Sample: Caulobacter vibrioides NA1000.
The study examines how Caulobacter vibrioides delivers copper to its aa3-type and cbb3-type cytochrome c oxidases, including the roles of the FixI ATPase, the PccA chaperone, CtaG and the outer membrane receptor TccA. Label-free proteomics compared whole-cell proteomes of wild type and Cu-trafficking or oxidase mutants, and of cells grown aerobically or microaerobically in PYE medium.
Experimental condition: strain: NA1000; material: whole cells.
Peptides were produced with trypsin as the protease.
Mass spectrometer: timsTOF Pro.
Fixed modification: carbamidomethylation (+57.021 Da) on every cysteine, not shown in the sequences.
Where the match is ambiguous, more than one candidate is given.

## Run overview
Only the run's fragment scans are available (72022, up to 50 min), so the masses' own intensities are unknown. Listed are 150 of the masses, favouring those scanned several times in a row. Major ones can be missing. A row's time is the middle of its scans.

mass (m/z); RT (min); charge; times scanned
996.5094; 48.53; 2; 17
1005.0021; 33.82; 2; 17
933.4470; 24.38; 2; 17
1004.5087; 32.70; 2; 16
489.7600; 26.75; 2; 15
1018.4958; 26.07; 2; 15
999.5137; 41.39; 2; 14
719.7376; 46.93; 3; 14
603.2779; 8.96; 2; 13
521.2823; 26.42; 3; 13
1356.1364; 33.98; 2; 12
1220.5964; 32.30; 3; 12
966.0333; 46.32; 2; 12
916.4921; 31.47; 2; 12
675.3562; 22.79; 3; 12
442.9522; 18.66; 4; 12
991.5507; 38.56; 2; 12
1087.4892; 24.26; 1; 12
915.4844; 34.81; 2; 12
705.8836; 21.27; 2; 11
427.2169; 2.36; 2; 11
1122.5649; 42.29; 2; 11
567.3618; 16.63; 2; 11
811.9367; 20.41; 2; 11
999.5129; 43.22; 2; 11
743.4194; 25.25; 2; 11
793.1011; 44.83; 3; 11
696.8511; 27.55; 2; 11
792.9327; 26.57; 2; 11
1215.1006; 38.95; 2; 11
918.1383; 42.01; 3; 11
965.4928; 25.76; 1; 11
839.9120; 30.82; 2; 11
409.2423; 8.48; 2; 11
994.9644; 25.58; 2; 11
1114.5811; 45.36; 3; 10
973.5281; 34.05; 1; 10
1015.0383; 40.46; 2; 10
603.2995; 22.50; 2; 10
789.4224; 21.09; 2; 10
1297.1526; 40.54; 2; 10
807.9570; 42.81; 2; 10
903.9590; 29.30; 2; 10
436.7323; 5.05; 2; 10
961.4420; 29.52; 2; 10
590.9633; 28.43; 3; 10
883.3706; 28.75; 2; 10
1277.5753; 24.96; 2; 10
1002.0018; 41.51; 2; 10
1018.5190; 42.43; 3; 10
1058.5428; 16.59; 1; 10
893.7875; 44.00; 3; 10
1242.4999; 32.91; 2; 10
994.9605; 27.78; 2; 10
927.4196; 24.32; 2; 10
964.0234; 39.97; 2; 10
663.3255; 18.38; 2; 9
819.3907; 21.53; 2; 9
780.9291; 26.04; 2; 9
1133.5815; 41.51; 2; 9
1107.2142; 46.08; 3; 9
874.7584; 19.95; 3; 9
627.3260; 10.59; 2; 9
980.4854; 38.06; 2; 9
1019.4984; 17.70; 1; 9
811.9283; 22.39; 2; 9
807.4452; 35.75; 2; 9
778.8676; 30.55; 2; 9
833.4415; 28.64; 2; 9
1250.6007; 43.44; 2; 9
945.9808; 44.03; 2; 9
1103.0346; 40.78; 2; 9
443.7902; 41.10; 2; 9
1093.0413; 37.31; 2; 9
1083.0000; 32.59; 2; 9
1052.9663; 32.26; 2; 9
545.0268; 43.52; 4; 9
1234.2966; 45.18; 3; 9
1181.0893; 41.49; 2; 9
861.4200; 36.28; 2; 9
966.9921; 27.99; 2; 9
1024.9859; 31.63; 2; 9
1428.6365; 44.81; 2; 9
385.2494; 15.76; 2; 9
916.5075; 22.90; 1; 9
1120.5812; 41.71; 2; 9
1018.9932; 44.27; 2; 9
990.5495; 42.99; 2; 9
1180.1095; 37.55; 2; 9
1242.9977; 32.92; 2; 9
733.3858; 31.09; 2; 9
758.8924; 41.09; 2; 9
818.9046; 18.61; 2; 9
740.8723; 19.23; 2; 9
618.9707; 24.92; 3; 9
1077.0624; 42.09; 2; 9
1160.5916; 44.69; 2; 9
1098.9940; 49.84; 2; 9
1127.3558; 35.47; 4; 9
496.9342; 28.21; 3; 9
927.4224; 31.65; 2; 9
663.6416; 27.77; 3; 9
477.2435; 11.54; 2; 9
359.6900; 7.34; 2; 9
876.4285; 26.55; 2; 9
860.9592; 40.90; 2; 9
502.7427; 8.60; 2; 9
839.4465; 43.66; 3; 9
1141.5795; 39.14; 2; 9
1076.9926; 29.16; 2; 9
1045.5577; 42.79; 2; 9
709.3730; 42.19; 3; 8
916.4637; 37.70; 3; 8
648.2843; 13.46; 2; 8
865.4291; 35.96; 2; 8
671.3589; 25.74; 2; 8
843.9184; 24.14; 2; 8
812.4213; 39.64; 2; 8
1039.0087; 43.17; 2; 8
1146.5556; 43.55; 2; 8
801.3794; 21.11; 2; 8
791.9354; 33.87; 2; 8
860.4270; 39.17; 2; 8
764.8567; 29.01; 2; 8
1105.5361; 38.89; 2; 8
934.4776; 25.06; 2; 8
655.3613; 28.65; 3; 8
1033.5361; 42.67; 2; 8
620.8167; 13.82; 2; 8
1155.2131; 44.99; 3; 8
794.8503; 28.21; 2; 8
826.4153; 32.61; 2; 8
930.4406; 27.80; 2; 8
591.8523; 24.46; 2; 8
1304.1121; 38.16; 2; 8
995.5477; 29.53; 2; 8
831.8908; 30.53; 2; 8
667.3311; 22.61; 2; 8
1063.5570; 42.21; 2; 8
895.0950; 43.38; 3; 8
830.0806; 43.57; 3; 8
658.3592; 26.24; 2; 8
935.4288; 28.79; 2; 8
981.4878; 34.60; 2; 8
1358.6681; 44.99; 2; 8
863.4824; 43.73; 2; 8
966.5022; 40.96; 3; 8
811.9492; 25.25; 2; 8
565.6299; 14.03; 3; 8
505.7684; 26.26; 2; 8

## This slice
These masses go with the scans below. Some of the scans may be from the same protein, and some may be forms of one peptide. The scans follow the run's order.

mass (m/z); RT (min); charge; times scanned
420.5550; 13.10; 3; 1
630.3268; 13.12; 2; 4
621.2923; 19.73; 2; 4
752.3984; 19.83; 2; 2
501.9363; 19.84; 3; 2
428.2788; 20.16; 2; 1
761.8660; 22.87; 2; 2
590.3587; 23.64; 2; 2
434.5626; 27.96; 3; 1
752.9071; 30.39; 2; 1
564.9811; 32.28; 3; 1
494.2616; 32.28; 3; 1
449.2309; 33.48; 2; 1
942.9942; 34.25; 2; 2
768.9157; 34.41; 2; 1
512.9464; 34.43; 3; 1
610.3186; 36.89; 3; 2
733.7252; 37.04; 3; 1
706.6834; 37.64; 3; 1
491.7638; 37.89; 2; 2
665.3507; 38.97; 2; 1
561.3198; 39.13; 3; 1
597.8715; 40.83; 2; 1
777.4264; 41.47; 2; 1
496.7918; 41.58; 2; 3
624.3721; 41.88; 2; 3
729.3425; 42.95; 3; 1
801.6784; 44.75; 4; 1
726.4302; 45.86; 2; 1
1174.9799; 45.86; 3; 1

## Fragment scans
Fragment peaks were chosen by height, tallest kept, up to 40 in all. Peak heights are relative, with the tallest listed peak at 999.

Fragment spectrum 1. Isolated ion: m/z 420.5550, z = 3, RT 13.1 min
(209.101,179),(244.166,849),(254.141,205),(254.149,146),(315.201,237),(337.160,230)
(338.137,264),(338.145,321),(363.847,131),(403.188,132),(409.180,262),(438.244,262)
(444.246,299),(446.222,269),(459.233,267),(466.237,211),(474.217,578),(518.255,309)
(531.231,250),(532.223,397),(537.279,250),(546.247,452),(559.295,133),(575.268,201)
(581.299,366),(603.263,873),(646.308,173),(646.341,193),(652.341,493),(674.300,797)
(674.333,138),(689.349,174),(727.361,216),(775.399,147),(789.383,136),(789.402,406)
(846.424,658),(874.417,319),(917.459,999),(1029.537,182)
Explained peaks:
* 244.166 = y_2
* 315.201 = y_3
* 444.246 = y_4
* 581.299 = y_5
* 652.341 = y_6
* 789.402 = y_7
* 846.424 = y_8
* 917.459 = y_9
* 459.233 = y_9++
* 559.295 = y_11++
* 337.160 = AGHA internal
* 338.145 = AHE internal
* 409.180 = AHEA internal
Assignment: AASLAGHAHEAPK, 99%

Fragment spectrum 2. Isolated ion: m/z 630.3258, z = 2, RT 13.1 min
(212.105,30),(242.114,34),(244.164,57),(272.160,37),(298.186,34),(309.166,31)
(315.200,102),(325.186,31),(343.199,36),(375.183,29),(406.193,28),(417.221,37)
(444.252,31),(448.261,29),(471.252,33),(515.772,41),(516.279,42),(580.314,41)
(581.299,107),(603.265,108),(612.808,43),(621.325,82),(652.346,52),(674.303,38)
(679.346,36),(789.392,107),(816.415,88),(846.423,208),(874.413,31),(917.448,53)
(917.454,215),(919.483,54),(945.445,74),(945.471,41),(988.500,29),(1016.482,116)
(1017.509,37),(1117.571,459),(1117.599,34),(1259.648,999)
The same neutral mass as scan 1, at another charge and at about the same time. The peaks in common include that scan's y_2, y_3, y_5, y_6, y_7, y_8 and y_9.
Explained peaks:
* 244.164 = y_2
* 315.200 = y_3
* 581.299 = y_5
* 652.346 = y_6
* 789.392 = y_7
* 846.423 = y_8
* 917.454 = y_9
* 515.772 = y_10++
* 1117.571 = y_11
* 343.199 = b_4
* 471.252 = b_6
* 679.346 = b_8
* 816.415 = b_9
* 945.445 = b_10
* 1016.482 = b_11
* 212.105 = b_3-H2O
* 325.186 = b_4-H2O
* 621.325 = p-H2O++
* 1259.648 = p
* 272.160 = ASL internal
* 516.279 = y_10++ 13C
Assignment: AASLAGHAHEAPK, 99%

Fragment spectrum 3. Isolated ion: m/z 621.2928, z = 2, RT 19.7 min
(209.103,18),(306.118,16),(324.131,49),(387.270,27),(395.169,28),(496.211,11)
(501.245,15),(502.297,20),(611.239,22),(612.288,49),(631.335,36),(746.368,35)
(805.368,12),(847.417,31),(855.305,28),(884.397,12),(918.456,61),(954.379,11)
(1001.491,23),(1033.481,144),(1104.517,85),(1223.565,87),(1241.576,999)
Explained peaks:
* 387.270 = y_3
* 502.297 = y_4
* 631.335 = y_5
* 746.368 = y_6
* 847.417 = y_7
* 918.456 = y_8
* 1033.481 = y_9
* 1104.517 = y_10
* 209.103 = b_2
* 324.131 = b_3
* 395.169 = b_4
* 496.211 = b_5
* 611.239 = b_6
* 855.305 = b_8
* 954.379 = b_9
* 306.118 = b_3-H2O
* 612.288 = p-H2O++
* 1241.576 = p
Assignment: HADATDEDVLR, 99%

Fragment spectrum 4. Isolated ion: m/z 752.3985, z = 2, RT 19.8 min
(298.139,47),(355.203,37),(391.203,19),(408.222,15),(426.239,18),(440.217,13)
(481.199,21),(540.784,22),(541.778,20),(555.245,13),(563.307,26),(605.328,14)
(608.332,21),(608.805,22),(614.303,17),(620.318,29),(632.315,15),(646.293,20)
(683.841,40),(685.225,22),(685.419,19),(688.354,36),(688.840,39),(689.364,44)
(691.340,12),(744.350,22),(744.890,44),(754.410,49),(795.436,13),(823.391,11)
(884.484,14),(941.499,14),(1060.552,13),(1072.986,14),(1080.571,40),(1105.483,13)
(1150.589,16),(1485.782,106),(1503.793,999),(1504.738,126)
Explained peaks:
* 884.484 = y_8
* 941.499 = y_9
* 688.354 = y_13++
* 355.203 = b_3
* 426.239 = b_4
* 620.318 = b_6
* 691.340 = b_7
* 608.805 = b_12++
* 795.436 = y_7-H2O
* 1060.552 = y_10-H2O
* 408.222 = b_4-H2O
* 1503.793 = p
Assignment: KPEAHGAEPEVALR, 90%

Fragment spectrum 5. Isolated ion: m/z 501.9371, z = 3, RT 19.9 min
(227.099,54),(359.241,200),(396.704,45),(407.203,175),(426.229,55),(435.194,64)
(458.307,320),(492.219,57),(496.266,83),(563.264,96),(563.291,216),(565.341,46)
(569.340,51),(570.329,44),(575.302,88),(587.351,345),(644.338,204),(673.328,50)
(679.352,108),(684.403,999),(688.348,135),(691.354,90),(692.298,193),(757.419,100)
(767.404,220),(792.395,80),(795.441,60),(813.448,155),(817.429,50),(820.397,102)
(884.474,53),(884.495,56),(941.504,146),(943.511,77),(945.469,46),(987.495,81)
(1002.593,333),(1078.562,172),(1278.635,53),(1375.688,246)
The same neutral mass as scan 4, in a different charge state and at about the same time. The peaks in common include that scan's b_4, b_7, y_8, y_9 and y_13++.
Explained peaks:
* 359.241 = y_3
* 458.307 = y_4
* 587.351 = y_5
* 684.403 = y_6
* 813.448 = y_7
* 884.474 = y_8
* 941.504 = y_9
* 1078.562 = y_10
* 575.302 = y_11++
* 1278.635 = y_12
* 1375.688 = y_13
* 688.348 = y_13++
* 426.229 = b_4
* 563.291 = b_5
* 691.354 = b_7
* 820.397 = b_8
* 569.340 = y_5-H2O
* 570.329 = y_5-NH3
* 795.441 = y_7-H2O
* 679.352 = y_13-H2O++
* 792.395 = a_8
* 496.266 = p-NH3+++
* 435.194 = PEAH internal
* 492.219 = PEAHG internal
Assignment: KPEAHGAEPEVALR, 99%

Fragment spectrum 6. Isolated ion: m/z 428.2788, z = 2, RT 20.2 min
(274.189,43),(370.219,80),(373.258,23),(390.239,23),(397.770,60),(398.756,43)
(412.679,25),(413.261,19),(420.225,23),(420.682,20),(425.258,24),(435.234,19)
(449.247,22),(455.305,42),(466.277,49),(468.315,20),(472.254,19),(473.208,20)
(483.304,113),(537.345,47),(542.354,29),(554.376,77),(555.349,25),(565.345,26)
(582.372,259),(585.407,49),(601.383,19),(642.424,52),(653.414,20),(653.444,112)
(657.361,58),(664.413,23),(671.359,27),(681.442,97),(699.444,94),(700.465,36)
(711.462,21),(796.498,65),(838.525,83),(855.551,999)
Explained peaks:
* 274.189 = y_2
* 373.258 = y_3
* 585.407 = y_5
* 642.424 = y_6
* 699.444 = y_7
* 370.219 = b_4
* 483.304 = b_5
* 582.372 = b_6
* 681.442 = b_7
* 466.277 = b_5-NH3
* 565.345 = b_6-NH3
* 664.413 = b_7-NH3
* 455.305 = a_5
* 554.376 = a_6
* 653.444 = a_7
* 855.551 = p
Assignment: RGGVLVVR, 99%

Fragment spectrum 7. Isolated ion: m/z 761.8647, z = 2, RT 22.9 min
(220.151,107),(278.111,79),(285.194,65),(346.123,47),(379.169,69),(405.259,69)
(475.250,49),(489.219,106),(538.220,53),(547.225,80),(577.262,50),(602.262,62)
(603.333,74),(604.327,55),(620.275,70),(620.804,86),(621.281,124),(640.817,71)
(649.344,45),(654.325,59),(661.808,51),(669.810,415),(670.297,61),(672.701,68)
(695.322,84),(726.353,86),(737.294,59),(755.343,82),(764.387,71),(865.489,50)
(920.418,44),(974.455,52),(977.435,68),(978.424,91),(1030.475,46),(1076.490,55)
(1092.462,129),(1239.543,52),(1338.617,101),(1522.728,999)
Explained peaks:
* 603.333 = y_4
* 920.418 = y_7
* 977.435 = y_8
* 489.219 = y_8++
* 1092.462 = y_9
* 1239.543 = y_10
* 620.275 = y_10++
* 1338.617 = y_11
* 669.810 = y_11++
* 726.353 = y_12++
* 538.220 = y_9-NH3++
* 1522.728 = p
Assignment: AIVFDGSDDYHKR, 99%

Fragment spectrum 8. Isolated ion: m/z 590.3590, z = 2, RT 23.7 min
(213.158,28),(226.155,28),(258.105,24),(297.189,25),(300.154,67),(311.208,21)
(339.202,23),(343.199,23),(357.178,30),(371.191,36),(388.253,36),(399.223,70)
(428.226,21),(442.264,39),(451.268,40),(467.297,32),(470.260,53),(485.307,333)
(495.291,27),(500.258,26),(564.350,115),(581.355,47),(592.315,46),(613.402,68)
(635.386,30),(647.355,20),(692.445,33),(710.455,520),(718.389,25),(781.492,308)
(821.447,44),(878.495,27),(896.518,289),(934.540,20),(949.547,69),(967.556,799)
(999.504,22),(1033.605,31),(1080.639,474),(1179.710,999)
Explained peaks:
* 388.253 = y_4
* 485.307 = y_5
* 613.402 = y_6
* 710.455 = y_7
* 781.492 = y_8
* 896.518 = y_9
* 967.556 = y_10
* 1080.639 = y_11
* 213.158 = b_2
* 399.223 = b_4
* 470.260 = b_5
* 1033.605 = b_11
* 949.547 = y_10-H2O
* 339.202 = b_7-H2O++
* 442.264 = a_5
* 581.355 = p-H2O++
* 1179.710 = p
* 226.155 = PK internal
* 300.154 = LAD internal
* 371.191 = LADA internal
* 451.268 = PKPAG internal
* 564.350 = PKPAGL internal
Assignment: VLADAPKPAGLK, 99%

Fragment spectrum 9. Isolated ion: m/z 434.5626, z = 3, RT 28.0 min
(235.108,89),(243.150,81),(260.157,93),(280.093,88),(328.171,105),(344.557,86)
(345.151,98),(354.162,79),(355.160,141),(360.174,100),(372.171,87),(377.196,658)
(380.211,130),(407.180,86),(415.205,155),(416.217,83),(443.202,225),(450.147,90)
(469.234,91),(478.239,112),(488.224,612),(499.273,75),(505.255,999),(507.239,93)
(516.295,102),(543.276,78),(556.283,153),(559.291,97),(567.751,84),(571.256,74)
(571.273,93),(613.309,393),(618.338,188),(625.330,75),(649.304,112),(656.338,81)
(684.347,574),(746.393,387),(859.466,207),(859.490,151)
Explained peaks:
* 377.196 = y_3
* 505.255 = y_4
* 618.338 = y_5
* 746.393 = y_7
* 859.490 = y_8
* 235.108 = b_2
* 443.202 = b_4
* 556.283 = b_5
* 613.309 = b_6
* 684.347 = b_7
* 360.174 = y_3-NH3
* 488.224 = y_4-NH3
* 415.205 = a_4
Assignment: AYAHIGAIQAMR, 99%

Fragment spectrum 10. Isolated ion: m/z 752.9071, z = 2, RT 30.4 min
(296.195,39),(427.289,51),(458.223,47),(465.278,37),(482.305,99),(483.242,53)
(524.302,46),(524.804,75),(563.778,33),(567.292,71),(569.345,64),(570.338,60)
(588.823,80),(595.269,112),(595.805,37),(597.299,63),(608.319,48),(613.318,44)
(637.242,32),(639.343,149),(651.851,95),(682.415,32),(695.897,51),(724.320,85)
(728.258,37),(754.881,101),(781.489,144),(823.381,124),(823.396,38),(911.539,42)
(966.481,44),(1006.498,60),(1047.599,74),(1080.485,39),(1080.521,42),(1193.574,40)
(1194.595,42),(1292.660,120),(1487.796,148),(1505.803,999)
Explained peaks:
* 482.305 = y_4
* 569.345 = y_5
* 682.415 = y_6
* 781.489 = y_7
* 1047.599 = y_9
* 524.302 = y_9++
* 588.823 = y_10++
* 639.343 = y_11++
* 695.897 = y_12++
* 458.223 = b_4
* 724.320 = b_6
* 823.396 = b_7
* 465.278 = y_4-NH3
* 1006.498 = b_9-NH3
Assignment: NITEHEVISPPLR, 99%

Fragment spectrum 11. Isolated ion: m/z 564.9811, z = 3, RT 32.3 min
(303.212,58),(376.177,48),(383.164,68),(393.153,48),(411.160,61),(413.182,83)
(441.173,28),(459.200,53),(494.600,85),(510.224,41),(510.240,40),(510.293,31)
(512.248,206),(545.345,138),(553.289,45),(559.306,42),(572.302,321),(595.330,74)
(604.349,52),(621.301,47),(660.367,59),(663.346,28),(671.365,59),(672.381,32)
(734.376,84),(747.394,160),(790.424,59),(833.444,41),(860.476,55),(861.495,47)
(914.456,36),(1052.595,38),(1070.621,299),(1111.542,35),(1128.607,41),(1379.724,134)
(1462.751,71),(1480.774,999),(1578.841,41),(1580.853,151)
Explained peaks:
* 303.212 = y_2
* 545.345 = y_4
* 660.367 = y_5
* 747.394 = y_6
* 860.476 = y_7
* 1070.621 = y_9
* 604.349 = y_10++
* 1379.724 = y_12
* 1480.774 = y_13
* 790.424 = y_14++
* 833.444 = b_8
* 1052.595 = y_9-H2O
* 595.330 = y_10-H2O++
* 1462.751 = y_13-H2O
* 559.306 = p-NH3+++
* 411.160 = TGDH internal
Assignment: LVTGDHPLLSDLEKR, 99%

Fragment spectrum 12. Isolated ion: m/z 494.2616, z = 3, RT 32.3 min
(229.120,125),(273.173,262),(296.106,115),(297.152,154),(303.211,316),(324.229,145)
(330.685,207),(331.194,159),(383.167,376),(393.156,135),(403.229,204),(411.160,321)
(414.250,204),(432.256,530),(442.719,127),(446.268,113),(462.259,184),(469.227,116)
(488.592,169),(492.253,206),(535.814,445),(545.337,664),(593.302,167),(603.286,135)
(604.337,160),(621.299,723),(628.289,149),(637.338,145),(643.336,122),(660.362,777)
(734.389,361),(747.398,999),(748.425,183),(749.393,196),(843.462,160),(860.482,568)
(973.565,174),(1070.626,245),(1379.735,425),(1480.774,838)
Compared with scan 11, the neutral mass is about 212.16 Da lighter. The peaks in common include scan 11's y_2, y_4, y_5, y_6, y_7, y_9, y_10++ and y_12. Moved by the same mass: scan 11's b_8 to 621.299 (b_6 here).
Explained peaks:
* 303.211 = y_2
* 432.256 = y_3
* 545.337 = y_4
* 273.173 = y_4++
* 660.362 = y_5
* 330.685 = y_5++
* 747.398 = y_6
* 860.482 = y_7
* 973.565 = y_8
* 1070.626 = y_9
* 535.814 = y_9++
* 604.337 = y_10++
* 403.229 = y_10+++
* 1379.735 = y_12
* 411.160 = b_4
* 621.299 = b_6
* 734.389 = b_7
* 414.250 = y_3-H2O
* 643.336 = y_5-NH3
* 843.462 = y_7-NH3
* 393.156 = b_4-H2O
* 603.286 = b_6-H2O
* 383.167 = a_4
* 593.302 = a_6
* 488.592 = p-NH3+++
* 1480.774 = p
* 229.120 = DL internal
* 324.229 = PLL internal
Assignment: TGDHPLLSDLEKR, 99%

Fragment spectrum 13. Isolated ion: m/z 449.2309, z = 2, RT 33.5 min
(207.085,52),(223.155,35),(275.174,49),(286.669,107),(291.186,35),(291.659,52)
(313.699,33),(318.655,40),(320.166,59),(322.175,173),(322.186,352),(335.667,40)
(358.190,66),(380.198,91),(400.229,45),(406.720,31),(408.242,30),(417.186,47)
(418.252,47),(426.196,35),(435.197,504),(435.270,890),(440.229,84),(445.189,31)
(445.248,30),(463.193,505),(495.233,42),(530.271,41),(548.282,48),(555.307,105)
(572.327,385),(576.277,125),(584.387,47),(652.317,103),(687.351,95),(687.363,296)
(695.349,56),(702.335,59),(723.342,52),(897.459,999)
Explained peaks:
* 322.186 = y_2
* 435.270 = y_3
* 572.327 = y_4
* 286.669 = y_4++
* 687.363 = y_5
* 463.193 = b_4
* 576.277 = b_5
* 723.342 = b_6
* 555.307 = y_4-NH3
* 335.667 = y_5-NH3++
* 435.197 = a_4
* 548.282 = a_5
* 695.349 = a_6
* 440.229 = p-H2O++
* 897.459 = p
Assignment: [Gln->pyro-Glu]-QVDHLFR, 99%

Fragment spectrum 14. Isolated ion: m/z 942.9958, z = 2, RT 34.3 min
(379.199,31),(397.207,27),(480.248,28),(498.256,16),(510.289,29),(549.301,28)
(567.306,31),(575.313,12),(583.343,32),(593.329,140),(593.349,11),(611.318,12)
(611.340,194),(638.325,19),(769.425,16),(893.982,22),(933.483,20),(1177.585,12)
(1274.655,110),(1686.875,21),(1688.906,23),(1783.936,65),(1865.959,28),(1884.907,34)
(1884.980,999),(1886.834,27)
Explained peaks:
* 769.425 = y_7
* 1177.585 = y_11
* 1274.655 = y_12
* 1686.875 = y_16
* 1783.936 = y_17
* 397.207 = b_4
* 498.256 = b_5
* 611.340 = b_6
* 379.199 = b_4-H2O
* 480.248 = b_5-H2O
* 593.329 = b_6-H2O
* 583.343 = a_6
* 1884.980 = p
* 510.289 = PPTTI internal
Assignment: TPPTTIPSYASGPLQAQR, 90%

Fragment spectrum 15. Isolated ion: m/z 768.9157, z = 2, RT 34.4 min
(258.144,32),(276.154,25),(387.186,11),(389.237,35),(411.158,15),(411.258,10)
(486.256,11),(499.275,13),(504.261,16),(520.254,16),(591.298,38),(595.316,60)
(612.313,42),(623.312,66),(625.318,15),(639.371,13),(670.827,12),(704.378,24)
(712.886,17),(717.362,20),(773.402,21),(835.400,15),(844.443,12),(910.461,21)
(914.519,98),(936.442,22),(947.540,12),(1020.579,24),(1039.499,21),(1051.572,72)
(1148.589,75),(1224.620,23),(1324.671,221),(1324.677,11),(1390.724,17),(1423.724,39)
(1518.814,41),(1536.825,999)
Relative to scan 11, this peptide measures about 156.10 Da lighter. Shifted by that mass: scan 11's y_4 to 389.237 (y_3 here), y_5 to 504.261 (y_4 here), y_6 to 591.298 (y_5 here), y_7 to 704.378 (y_6 here), y_9 to 914.519 (y_8 here).
Explained peaks:
* 276.154 = y_2
* 389.237 = y_3
* 504.261 = y_4
* 591.298 = y_5
* 704.378 = y_6
* 914.519 = y_8
* 1051.572 = y_9
* 612.313 = y_11++
* 1324.677 = y_12
* 1423.724 = y_13
* 486.256 = b_5
* 623.312 = b_6
* 1148.589 = b_11
* 1390.724 = b_13
* 258.144 = y_2-H2O
* 595.316 = a_6
* 1536.825 = p
* 411.158 = TGDH internal
* 411.258 = PLLS internal
* 639.371 = PLLSDL internal
Assignment: LVTGDHPLLSDLEK, 99%

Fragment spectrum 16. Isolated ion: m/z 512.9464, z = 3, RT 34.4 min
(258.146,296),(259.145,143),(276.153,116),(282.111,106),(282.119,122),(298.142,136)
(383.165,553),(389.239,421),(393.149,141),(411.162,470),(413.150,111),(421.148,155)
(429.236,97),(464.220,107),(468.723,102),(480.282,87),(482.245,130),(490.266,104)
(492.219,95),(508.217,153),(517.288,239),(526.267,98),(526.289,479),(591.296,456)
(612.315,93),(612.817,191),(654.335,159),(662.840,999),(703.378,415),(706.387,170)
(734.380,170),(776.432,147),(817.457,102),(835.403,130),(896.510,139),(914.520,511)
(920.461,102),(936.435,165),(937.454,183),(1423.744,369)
Same neutral mass as scan 15, in a different charge state and at about the same time. Recurring here: that scan's y_2, y_3, y_5, y_8, y_11++ and y_13.
Explained peaks:
* 276.153 = y_2
* 389.239 = y_3
* 591.296 = y_5
* 817.457 = y_7
* 914.520 = y_8
* 526.289 = y_9++
* 612.315 = y_11++
* 662.840 = y_12++
* 1423.744 = y_13
* 517.288 = b_10++
* 258.146 = y_2-H2O
* 896.510 = y_8-H2O
* 654.335 = y_12-NH3++
* 703.378 = y_13-H2O++
* 411.162 = TGDH internal
* 429.236 = LLSD internal
Assignment: LVTGDHPLLSDLEK, 99%

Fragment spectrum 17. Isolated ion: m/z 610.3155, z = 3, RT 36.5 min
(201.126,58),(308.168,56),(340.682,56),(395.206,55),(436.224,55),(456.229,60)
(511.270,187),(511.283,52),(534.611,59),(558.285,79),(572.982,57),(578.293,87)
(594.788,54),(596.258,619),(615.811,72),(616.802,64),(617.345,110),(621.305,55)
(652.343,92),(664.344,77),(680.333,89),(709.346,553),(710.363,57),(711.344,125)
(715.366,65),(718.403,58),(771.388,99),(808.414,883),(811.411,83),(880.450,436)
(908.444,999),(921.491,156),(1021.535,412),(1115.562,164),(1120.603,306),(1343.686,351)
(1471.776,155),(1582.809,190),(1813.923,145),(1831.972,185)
Explained peaks:
* 436.224 = y_4
* 596.258 = y_5
* 709.346 = y_6
* 808.414 = y_7
* 921.491 = y_8
* 1115.562 = y_10
* 558.285 = y_10++
* 615.811 = y_11++
* 1343.686 = y_12
* 1471.776 = y_13
* 771.388 = b_7
* 908.444 = b_8
* 1021.535 = b_9
* 511.270 = b_9++
* 1120.603 = b_10
* 617.345 = b_11++
* 1582.809 = y_14-H2O
* 201.126 = a_2
* 880.450 = a_8
Assignment: DIEKLDGHIVICGFGR, 99%

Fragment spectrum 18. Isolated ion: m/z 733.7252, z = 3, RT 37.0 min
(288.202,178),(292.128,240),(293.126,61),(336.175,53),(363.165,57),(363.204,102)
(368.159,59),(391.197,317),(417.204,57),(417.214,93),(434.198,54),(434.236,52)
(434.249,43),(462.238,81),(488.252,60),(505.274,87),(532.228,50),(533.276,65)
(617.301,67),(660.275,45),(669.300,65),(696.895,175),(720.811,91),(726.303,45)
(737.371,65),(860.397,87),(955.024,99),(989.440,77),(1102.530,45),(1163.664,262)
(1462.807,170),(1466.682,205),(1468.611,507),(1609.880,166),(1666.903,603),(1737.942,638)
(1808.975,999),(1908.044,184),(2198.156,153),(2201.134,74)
Explained peaks:
* 288.202 = y_2
* 1163.664 = y_10
* 1462.807 = y_13
* 1609.880 = y_14
* 1666.903 = y_15
* 1737.942 = y_16
* 1808.975 = y_17
* 1908.044 = y_18
* 292.128 = b_3
* 391.197 = b_4
* 462.238 = b_5
* 533.276 = b_6
* 737.371 = b_8
* 363.204 = a_4
* 434.236 = a_5
* 505.274 = a_6
Assignment: AGYVAAGFALDGVHRPITDLR, 90%

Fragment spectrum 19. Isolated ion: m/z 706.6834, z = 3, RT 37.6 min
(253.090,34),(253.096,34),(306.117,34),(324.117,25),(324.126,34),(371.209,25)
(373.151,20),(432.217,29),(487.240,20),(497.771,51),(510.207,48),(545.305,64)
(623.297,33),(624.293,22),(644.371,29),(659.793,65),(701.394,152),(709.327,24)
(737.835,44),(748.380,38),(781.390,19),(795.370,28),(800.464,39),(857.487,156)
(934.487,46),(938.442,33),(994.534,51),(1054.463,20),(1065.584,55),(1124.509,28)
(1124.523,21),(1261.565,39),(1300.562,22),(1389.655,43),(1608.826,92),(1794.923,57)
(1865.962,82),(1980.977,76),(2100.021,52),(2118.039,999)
Explained peaks:
* 432.217 = y_4
* 545.305 = y_5
* 644.371 = y_6
* 701.394 = y_7
* 800.464 = y_8
* 857.487 = y_9
* 994.534 = y_10
* 497.771 = y_10++
* 1065.584 = y_11
* 748.380 = y_15++
* 1608.826 = y_16
* 1794.923 = y_17
* 1865.962 = y_18
* 1980.977 = y_19
* 253.096 = b_2
* 324.126 = b_3
* 510.207 = b_4
* 623.297 = b_5
* 938.442 = b_8
* 1124.509 = b_10
* 1261.565 = b_11
* 659.793 = b_12++
* 709.327 = b_13++
* 737.835 = b_14++
* 306.117 = b_3-H2O
* 1300.562 = b_12-H2O
* 2118.039 = p
* 371.209 = AWL internal
* 373.151 = DAW internal
Assignment: HDAWLLSDDAHGVGVLAEGR, 99%

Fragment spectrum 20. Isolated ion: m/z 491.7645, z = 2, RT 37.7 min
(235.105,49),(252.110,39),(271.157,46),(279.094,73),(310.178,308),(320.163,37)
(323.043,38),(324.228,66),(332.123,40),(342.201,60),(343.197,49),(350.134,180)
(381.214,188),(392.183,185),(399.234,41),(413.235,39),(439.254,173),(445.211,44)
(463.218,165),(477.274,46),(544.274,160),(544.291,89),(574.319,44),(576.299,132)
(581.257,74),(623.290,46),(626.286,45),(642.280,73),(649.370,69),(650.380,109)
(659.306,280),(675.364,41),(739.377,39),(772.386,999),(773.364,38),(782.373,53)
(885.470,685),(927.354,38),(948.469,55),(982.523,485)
Explained peaks:
* 310.178 = y_2
* 381.214 = y_3
* 544.274 = y_4
* 659.306 = y_5
* 772.386 = y_6
* 885.470 = y_7
* 324.228 = b_3
* 439.254 = b_4
* 642.280 = y_5-NH3
* 982.523 = p
* 235.105 = YA internal
* 342.201 = LLD internal
* 350.134 = DYA internal
* 392.183 = LDY internal
* 463.218 = LDYA internal
Assignment: PLLDYAYK, 99%

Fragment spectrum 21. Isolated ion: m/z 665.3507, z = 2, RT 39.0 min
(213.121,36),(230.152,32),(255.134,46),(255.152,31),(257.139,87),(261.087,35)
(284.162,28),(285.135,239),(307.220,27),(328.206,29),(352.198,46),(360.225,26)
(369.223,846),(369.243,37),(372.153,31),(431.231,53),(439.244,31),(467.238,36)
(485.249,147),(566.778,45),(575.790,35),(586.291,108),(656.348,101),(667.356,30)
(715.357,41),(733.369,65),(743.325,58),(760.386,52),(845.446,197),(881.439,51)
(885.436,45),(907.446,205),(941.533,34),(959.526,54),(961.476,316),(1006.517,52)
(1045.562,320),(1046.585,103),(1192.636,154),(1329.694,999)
Explained peaks:
* 369.223 = y_3
* 845.446 = y_7
* 1045.562 = y_9
* 1192.636 = y_10
* 285.135 = b_2
* 485.249 = b_4
* 586.291 = b_5
* 733.369 = b_6
* 961.476 = b_8
* 352.198 = y_3-NH3
* 467.238 = b_4-H2O
* 715.357 = b_6-H2O
* 257.139 = a_2
* 656.348 = p-H2O++
* 1329.694 = p
Assignment: HFSITFLDPPR, 99%

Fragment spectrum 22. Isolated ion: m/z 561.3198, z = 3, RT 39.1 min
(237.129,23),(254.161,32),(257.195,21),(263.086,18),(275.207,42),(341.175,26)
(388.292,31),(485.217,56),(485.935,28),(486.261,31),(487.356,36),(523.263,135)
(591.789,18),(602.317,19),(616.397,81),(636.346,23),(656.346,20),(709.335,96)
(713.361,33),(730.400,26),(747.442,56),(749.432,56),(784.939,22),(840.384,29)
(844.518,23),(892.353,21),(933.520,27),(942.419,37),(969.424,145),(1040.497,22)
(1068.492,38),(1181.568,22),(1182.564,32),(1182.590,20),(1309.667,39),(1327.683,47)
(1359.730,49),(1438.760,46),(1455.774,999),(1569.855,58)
Explained peaks:
* 275.207 = y_2
* 388.292 = y_3
* 487.356 = y_4
* 616.397 = y_5
* 747.442 = y_6
* 933.520 = y_7
* 1455.774 = y_12
* 784.939 = y_13++
* 749.432 = b_7
* 257.195 = y_2-H2O
* 1438.760 = y_12-NH3
* 254.161 = PR internal
* 523.263 = PRPGD internal
* 709.335 = PRPGDW internal
Assignment: LLPRPGDWMEVLKK, 99%

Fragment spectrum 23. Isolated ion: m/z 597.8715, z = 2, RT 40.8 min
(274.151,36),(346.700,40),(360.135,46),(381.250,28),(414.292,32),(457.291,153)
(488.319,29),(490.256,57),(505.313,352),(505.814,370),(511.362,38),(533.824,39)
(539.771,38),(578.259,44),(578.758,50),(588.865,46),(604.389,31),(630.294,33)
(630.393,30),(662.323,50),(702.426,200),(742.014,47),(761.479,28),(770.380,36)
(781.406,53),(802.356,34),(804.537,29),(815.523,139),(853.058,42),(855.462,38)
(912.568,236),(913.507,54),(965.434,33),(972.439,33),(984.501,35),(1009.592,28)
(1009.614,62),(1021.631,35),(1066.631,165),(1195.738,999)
Explained peaks:
* 702.426 = y_6
* 815.523 = y_7
* 912.568 = y_8
* 1009.614 = y_9
* 505.313 = y_9++
* 1066.631 = y_10
* 533.824 = y_10++
* 588.865 = p-H2O++
* 381.250 = PIVA internal
* 505.814 = y_9++ 13C
Assignment: KGPPIVALLMR, 99%

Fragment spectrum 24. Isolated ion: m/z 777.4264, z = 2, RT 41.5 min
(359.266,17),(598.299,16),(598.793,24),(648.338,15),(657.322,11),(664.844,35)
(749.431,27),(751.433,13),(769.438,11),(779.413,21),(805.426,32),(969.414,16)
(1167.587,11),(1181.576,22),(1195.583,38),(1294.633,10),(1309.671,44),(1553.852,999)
Against scan 22, the neutral mass is about 128.10 Da lighter. The peaks in common include that scan's b_7. Shifted by that mass: scan 22's y_4 to 359.266 (y_3 here), y_7 to 805.426 (y_6 here).
Explained peaks:
* 359.266 = y_3
* 805.426 = y_6
* 749.431 = b_7
* 1195.583 = b_10
* 598.299 = b_10++
* 1309.671 = y_11-H2O
* 1553.852 = p
Assignment: LLPRPGDWMEVLK, 60% or anything else, 40%

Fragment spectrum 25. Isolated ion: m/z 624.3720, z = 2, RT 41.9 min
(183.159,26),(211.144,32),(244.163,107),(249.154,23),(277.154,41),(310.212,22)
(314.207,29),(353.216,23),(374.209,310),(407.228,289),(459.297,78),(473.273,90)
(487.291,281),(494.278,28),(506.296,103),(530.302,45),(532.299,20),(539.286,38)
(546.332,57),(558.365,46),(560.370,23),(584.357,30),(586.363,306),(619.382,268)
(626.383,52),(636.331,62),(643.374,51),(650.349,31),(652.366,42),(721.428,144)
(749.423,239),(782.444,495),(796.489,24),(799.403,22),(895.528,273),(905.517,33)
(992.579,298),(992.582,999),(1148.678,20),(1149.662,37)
Explained peaks:
* 244.163 = y_2
* 407.228 = y_3
* 506.296 = y_4
* 619.382 = y_5
* 782.444 = y_6
* 895.528 = y_7
* 992.582 = y_8
* 546.332 = y_9++
* 1148.678 = y_10
* 353.216 = b_4
* 211.144 = PL internal
* 277.154 = LY internal
* 310.212 = VPL internal
* 374.209 = PLY internal
* 473.273 = VPLY internal
* 487.291 = PLYL internal
* 539.286 = YLVY internal
* 586.363 = PLYLV internal
* 749.423 = PLYLVY internal
Assignment: VGVPLYLVYPK, 99%

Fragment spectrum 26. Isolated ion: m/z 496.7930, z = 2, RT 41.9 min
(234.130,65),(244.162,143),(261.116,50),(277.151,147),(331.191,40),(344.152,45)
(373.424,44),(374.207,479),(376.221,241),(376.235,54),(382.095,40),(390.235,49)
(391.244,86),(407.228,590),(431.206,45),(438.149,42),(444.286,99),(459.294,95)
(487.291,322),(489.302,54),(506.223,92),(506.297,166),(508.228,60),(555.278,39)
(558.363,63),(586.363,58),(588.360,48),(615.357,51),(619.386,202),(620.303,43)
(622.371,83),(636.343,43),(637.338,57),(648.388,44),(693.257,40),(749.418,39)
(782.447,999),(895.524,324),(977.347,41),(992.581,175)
Compared with scan 25, this peptide measures about 255.16 Da lighter. The peaks in common include scan 25's y_2, y_3, y_4, y_5, y_6 and y_7.
Explained peaks:
* 244.162 = y_2
* 407.228 = y_3
* 506.297 = y_4
* 619.386 = y_5
* 782.447 = y_6
* 895.524 = y_7
* 374.207 = b_3
* 487.291 = b_4
* 586.363 = b_5
* 749.418 = b_6
* 459.294 = a_4
* 558.363 = a_5
* 992.581 = p
* 376.221 = YLV internal
* 390.235 = LYL internal
Assignment: PLYLVYPK, 99%

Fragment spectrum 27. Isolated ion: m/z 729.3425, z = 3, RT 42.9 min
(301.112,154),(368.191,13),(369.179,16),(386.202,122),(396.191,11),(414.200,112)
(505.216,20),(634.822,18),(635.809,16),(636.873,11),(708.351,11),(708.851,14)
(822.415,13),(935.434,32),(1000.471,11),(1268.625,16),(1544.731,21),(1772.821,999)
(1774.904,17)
Explained peaks:
* 935.434 = y_7
* 1268.625 = y_10
* 634.822 = y_10++
* 708.351 = y_11++
* 1544.731 = y_12
* 1772.821 = y_14
* 1000.471 = y_17++
* 301.112 = b_4
* 414.200 = b_5
* 396.191 = b_5-H2O
* 386.202 = a_5
* 708.851 = y_11++ 13C
Assignment: DAGGIPMEFPVHPIFENCR, 90%

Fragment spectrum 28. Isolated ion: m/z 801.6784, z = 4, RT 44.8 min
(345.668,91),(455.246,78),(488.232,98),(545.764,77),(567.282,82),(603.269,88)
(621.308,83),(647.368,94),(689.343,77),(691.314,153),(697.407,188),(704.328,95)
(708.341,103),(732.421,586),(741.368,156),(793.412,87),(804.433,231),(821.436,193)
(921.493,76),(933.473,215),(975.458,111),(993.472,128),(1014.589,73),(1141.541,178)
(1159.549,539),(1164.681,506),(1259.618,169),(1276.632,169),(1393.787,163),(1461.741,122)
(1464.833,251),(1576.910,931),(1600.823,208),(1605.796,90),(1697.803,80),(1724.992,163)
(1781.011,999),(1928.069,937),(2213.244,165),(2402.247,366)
Explained peaks:
* 1164.681 = y_11
* 647.368 = y_12++
* 732.421 = y_14++
* 1576.910 = y_15
* 1781.011 = y_17
* 1928.069 = y_18
* 708.341 = b_7
* 821.436 = b_8
* 993.472 = b_10
* 545.764 = b_11++
* 1276.632 = b_13
* 691.314 = b_7-NH3
* 345.668 = b_7-H2O++
* 975.458 = b_10-H2O
* 488.232 = b_10-H2O++
* 1159.549 = b_12-H2O
* 1259.618 = b_13-NH3
Assignment: QAQTHAAIGDPSVFGFIAVEPGAAIRPVVER, 90%

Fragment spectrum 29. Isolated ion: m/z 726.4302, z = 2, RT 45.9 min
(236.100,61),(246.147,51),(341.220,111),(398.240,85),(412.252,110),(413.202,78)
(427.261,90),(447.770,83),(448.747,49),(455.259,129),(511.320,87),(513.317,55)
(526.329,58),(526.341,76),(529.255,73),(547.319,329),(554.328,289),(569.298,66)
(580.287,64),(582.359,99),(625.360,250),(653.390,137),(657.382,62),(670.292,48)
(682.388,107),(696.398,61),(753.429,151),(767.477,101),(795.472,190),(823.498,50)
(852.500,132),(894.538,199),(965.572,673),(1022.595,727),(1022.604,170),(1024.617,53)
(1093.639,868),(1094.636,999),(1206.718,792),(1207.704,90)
Explained peaks: nothing assigned
Assignment: no confident match

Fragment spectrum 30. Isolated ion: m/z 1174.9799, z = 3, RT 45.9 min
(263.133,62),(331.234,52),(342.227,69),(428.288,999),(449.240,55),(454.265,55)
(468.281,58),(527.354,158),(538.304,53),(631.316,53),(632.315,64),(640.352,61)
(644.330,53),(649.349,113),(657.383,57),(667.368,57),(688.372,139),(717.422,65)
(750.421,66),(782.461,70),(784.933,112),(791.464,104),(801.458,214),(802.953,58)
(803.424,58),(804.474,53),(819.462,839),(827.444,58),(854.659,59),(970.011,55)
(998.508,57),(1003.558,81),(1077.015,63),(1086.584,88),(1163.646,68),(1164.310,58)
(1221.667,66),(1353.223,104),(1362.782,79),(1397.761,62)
Explained peaks:
* 331.234 = y_3
* 428.288 = y_4
* 527.354 = y_5
* 1086.584 = y_10
* 784.933 = y_15++
* 649.349 = b_6
* 819.462 = b_8
* 688.372 = b_7-H2O
* 801.458 = b_8-H2O
* 791.464 = a_8
Assignment: TLVYATGLPPASAAAALASLDLIAANPTMTEVPLAK, 60% or anything else, 40%

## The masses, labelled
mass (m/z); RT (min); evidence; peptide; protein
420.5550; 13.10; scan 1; AASLAGHAHEAPK; Thiol:disulfide interchange protein DsbD (A0A0H3C693)
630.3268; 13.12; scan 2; AASLAGHAHEAPK; Thiol:disulfide interchange protein DsbD (A0A0H3C693)
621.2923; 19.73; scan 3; HADATDEDVLR; Potassium channel protein (A0A0H3CA15)
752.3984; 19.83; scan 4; KPEAHGAEPEVALR; zitP
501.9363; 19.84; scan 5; KPEAHGAEPEVALR; zitP
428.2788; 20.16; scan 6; RGGVLVVR; Potassium channel protein (A0A0H3CA15)
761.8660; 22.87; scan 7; AIVFDGSDDYHKR; xylD
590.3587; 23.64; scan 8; VLADAPKPAGLK; Thiol:disulfide interchange protein DsbD (A0A0H3C693)
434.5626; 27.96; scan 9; AYAHIGAIQAMR; Hybrid CAP effector domain/patatin phospholipase protein (A0A0H3C8L6)
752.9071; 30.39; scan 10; NITEHEVISPPLR; zitP
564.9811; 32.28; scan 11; LVTGDHPLLSDLEKR; bioF
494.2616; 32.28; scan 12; TGDHPLLSDLEKR; bioF
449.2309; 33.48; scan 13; [Gln->pyro-Glu]-QVDHLFR; Hybrid CAP effector domain/patatin phospholipase protein (A0A0H3C8L6)
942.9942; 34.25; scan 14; TPPTTIPSYASGPLQAQR; Hybrid CAP effector domain/patatin phospholipase protein (A0A0H3C8L6)
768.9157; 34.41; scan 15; LVTGDHPLLSDLEK; bioF
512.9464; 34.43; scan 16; LVTGDHPLLSDLEK; bioF
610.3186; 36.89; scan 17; DIEKLDGHIVICGFGR; Potassium channel protein (A0A0H3CA15)
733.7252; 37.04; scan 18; AGYVAAGFALDGVHRPITDLR; Hybrid CAP effector domain/patatin phospholipase protein (A0A0H3C8L6)
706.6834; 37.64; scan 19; HDAWLLSDDAHGVGVLAEGR; bioF
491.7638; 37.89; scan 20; PLLDYAYK; Thiol:disulfide interchange protein DsbD (A0A0H3C693)
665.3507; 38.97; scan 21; HFSITFLDPPR; zitP
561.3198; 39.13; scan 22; LLPRPGDWMEVLKK; Thiol:disulfide interchange protein DsbD (A0A0H3C693)
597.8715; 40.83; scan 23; KGPPIVALLMR; Hybrid CAP effector domain/patatin phospholipase protein (A0A0H3C8L6)
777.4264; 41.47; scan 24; LLPRPGDWMEVLK (uncertain); Thiol:disulfide interchange protein DsbD (A0A0H3C693), if the peptide is right
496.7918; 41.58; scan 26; PLYLVYPK; Thiol:disulfide interchange protein DsbD (A0A0H3C693)
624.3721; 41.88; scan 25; VGVPLYLVYPK; Thiol:disulfide interchange protein DsbD (A0A0H3C693)
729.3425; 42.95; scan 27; DAGGIPMEFPVHPIFENCR; xylD
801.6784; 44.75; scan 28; QAQTHAAIGDPSVFGFIAVEPGAAIRPVVER; Hybrid CAP effector domain/patatin phospholipase protein (A0A0H3C8L6)
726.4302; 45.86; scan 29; unlabelled; -
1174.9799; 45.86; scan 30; TLVYATGLPPASAAAALASLDLIAANPTMTEVPLAK (uncertain); bioF, if the peptide is right

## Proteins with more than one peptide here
- Scans 1, 2, 8, 20, 22, 25 and 26: 6 peptides of Thiol:disulfide interchange protein DsbD (CCNA_00217, A0A0H3C693). These scans cover residues 104-111, 178-189, 333-345, 491-504 and 680-690 of its 716 residues. Scan 24 may belong here too.
- Scans 3, 6 and 17: 3 peptides of Potassium channel protein (CCNA_01688, A0A0H3CA15). These scans cover residues 113-128, 166-176 and 300-307 of its 347 residues.
- Scans 4, 5, 10 and 21: 3 peptides of Zinc-finger pilus regulatory protein ZitP (zitP, A0A0H3CAB7). These scans cover residues 192-204, 234-244 and 269-282 of its 319 residues.
- Scans 7 and 27: 2 peptides of D-xylonate dehydratase (xylD, Q9A9Z2). These scans cover residues 81-99 and 426-438 of its 595 residues.
- Scans 9, 13, 14, 18, 23 and 28: 6 peptides of Hybrid CAP effector domain/patatin phospholipase protein (CCNA_02253, A0A0H3C8L6). These scans cover residues 131-161, 216-222, 229-246, 310-321, 501-511 and 553-573 of its 591 residues.
- Scans 11, 12, 15, 16 and 19: 4 peptides of Putative 8-amino-7-oxononanoate synthase (bioF, B8GVE2). These scans cover residues 79-93 and 200-219 of its 384 residues. Scan 30 may belong here too.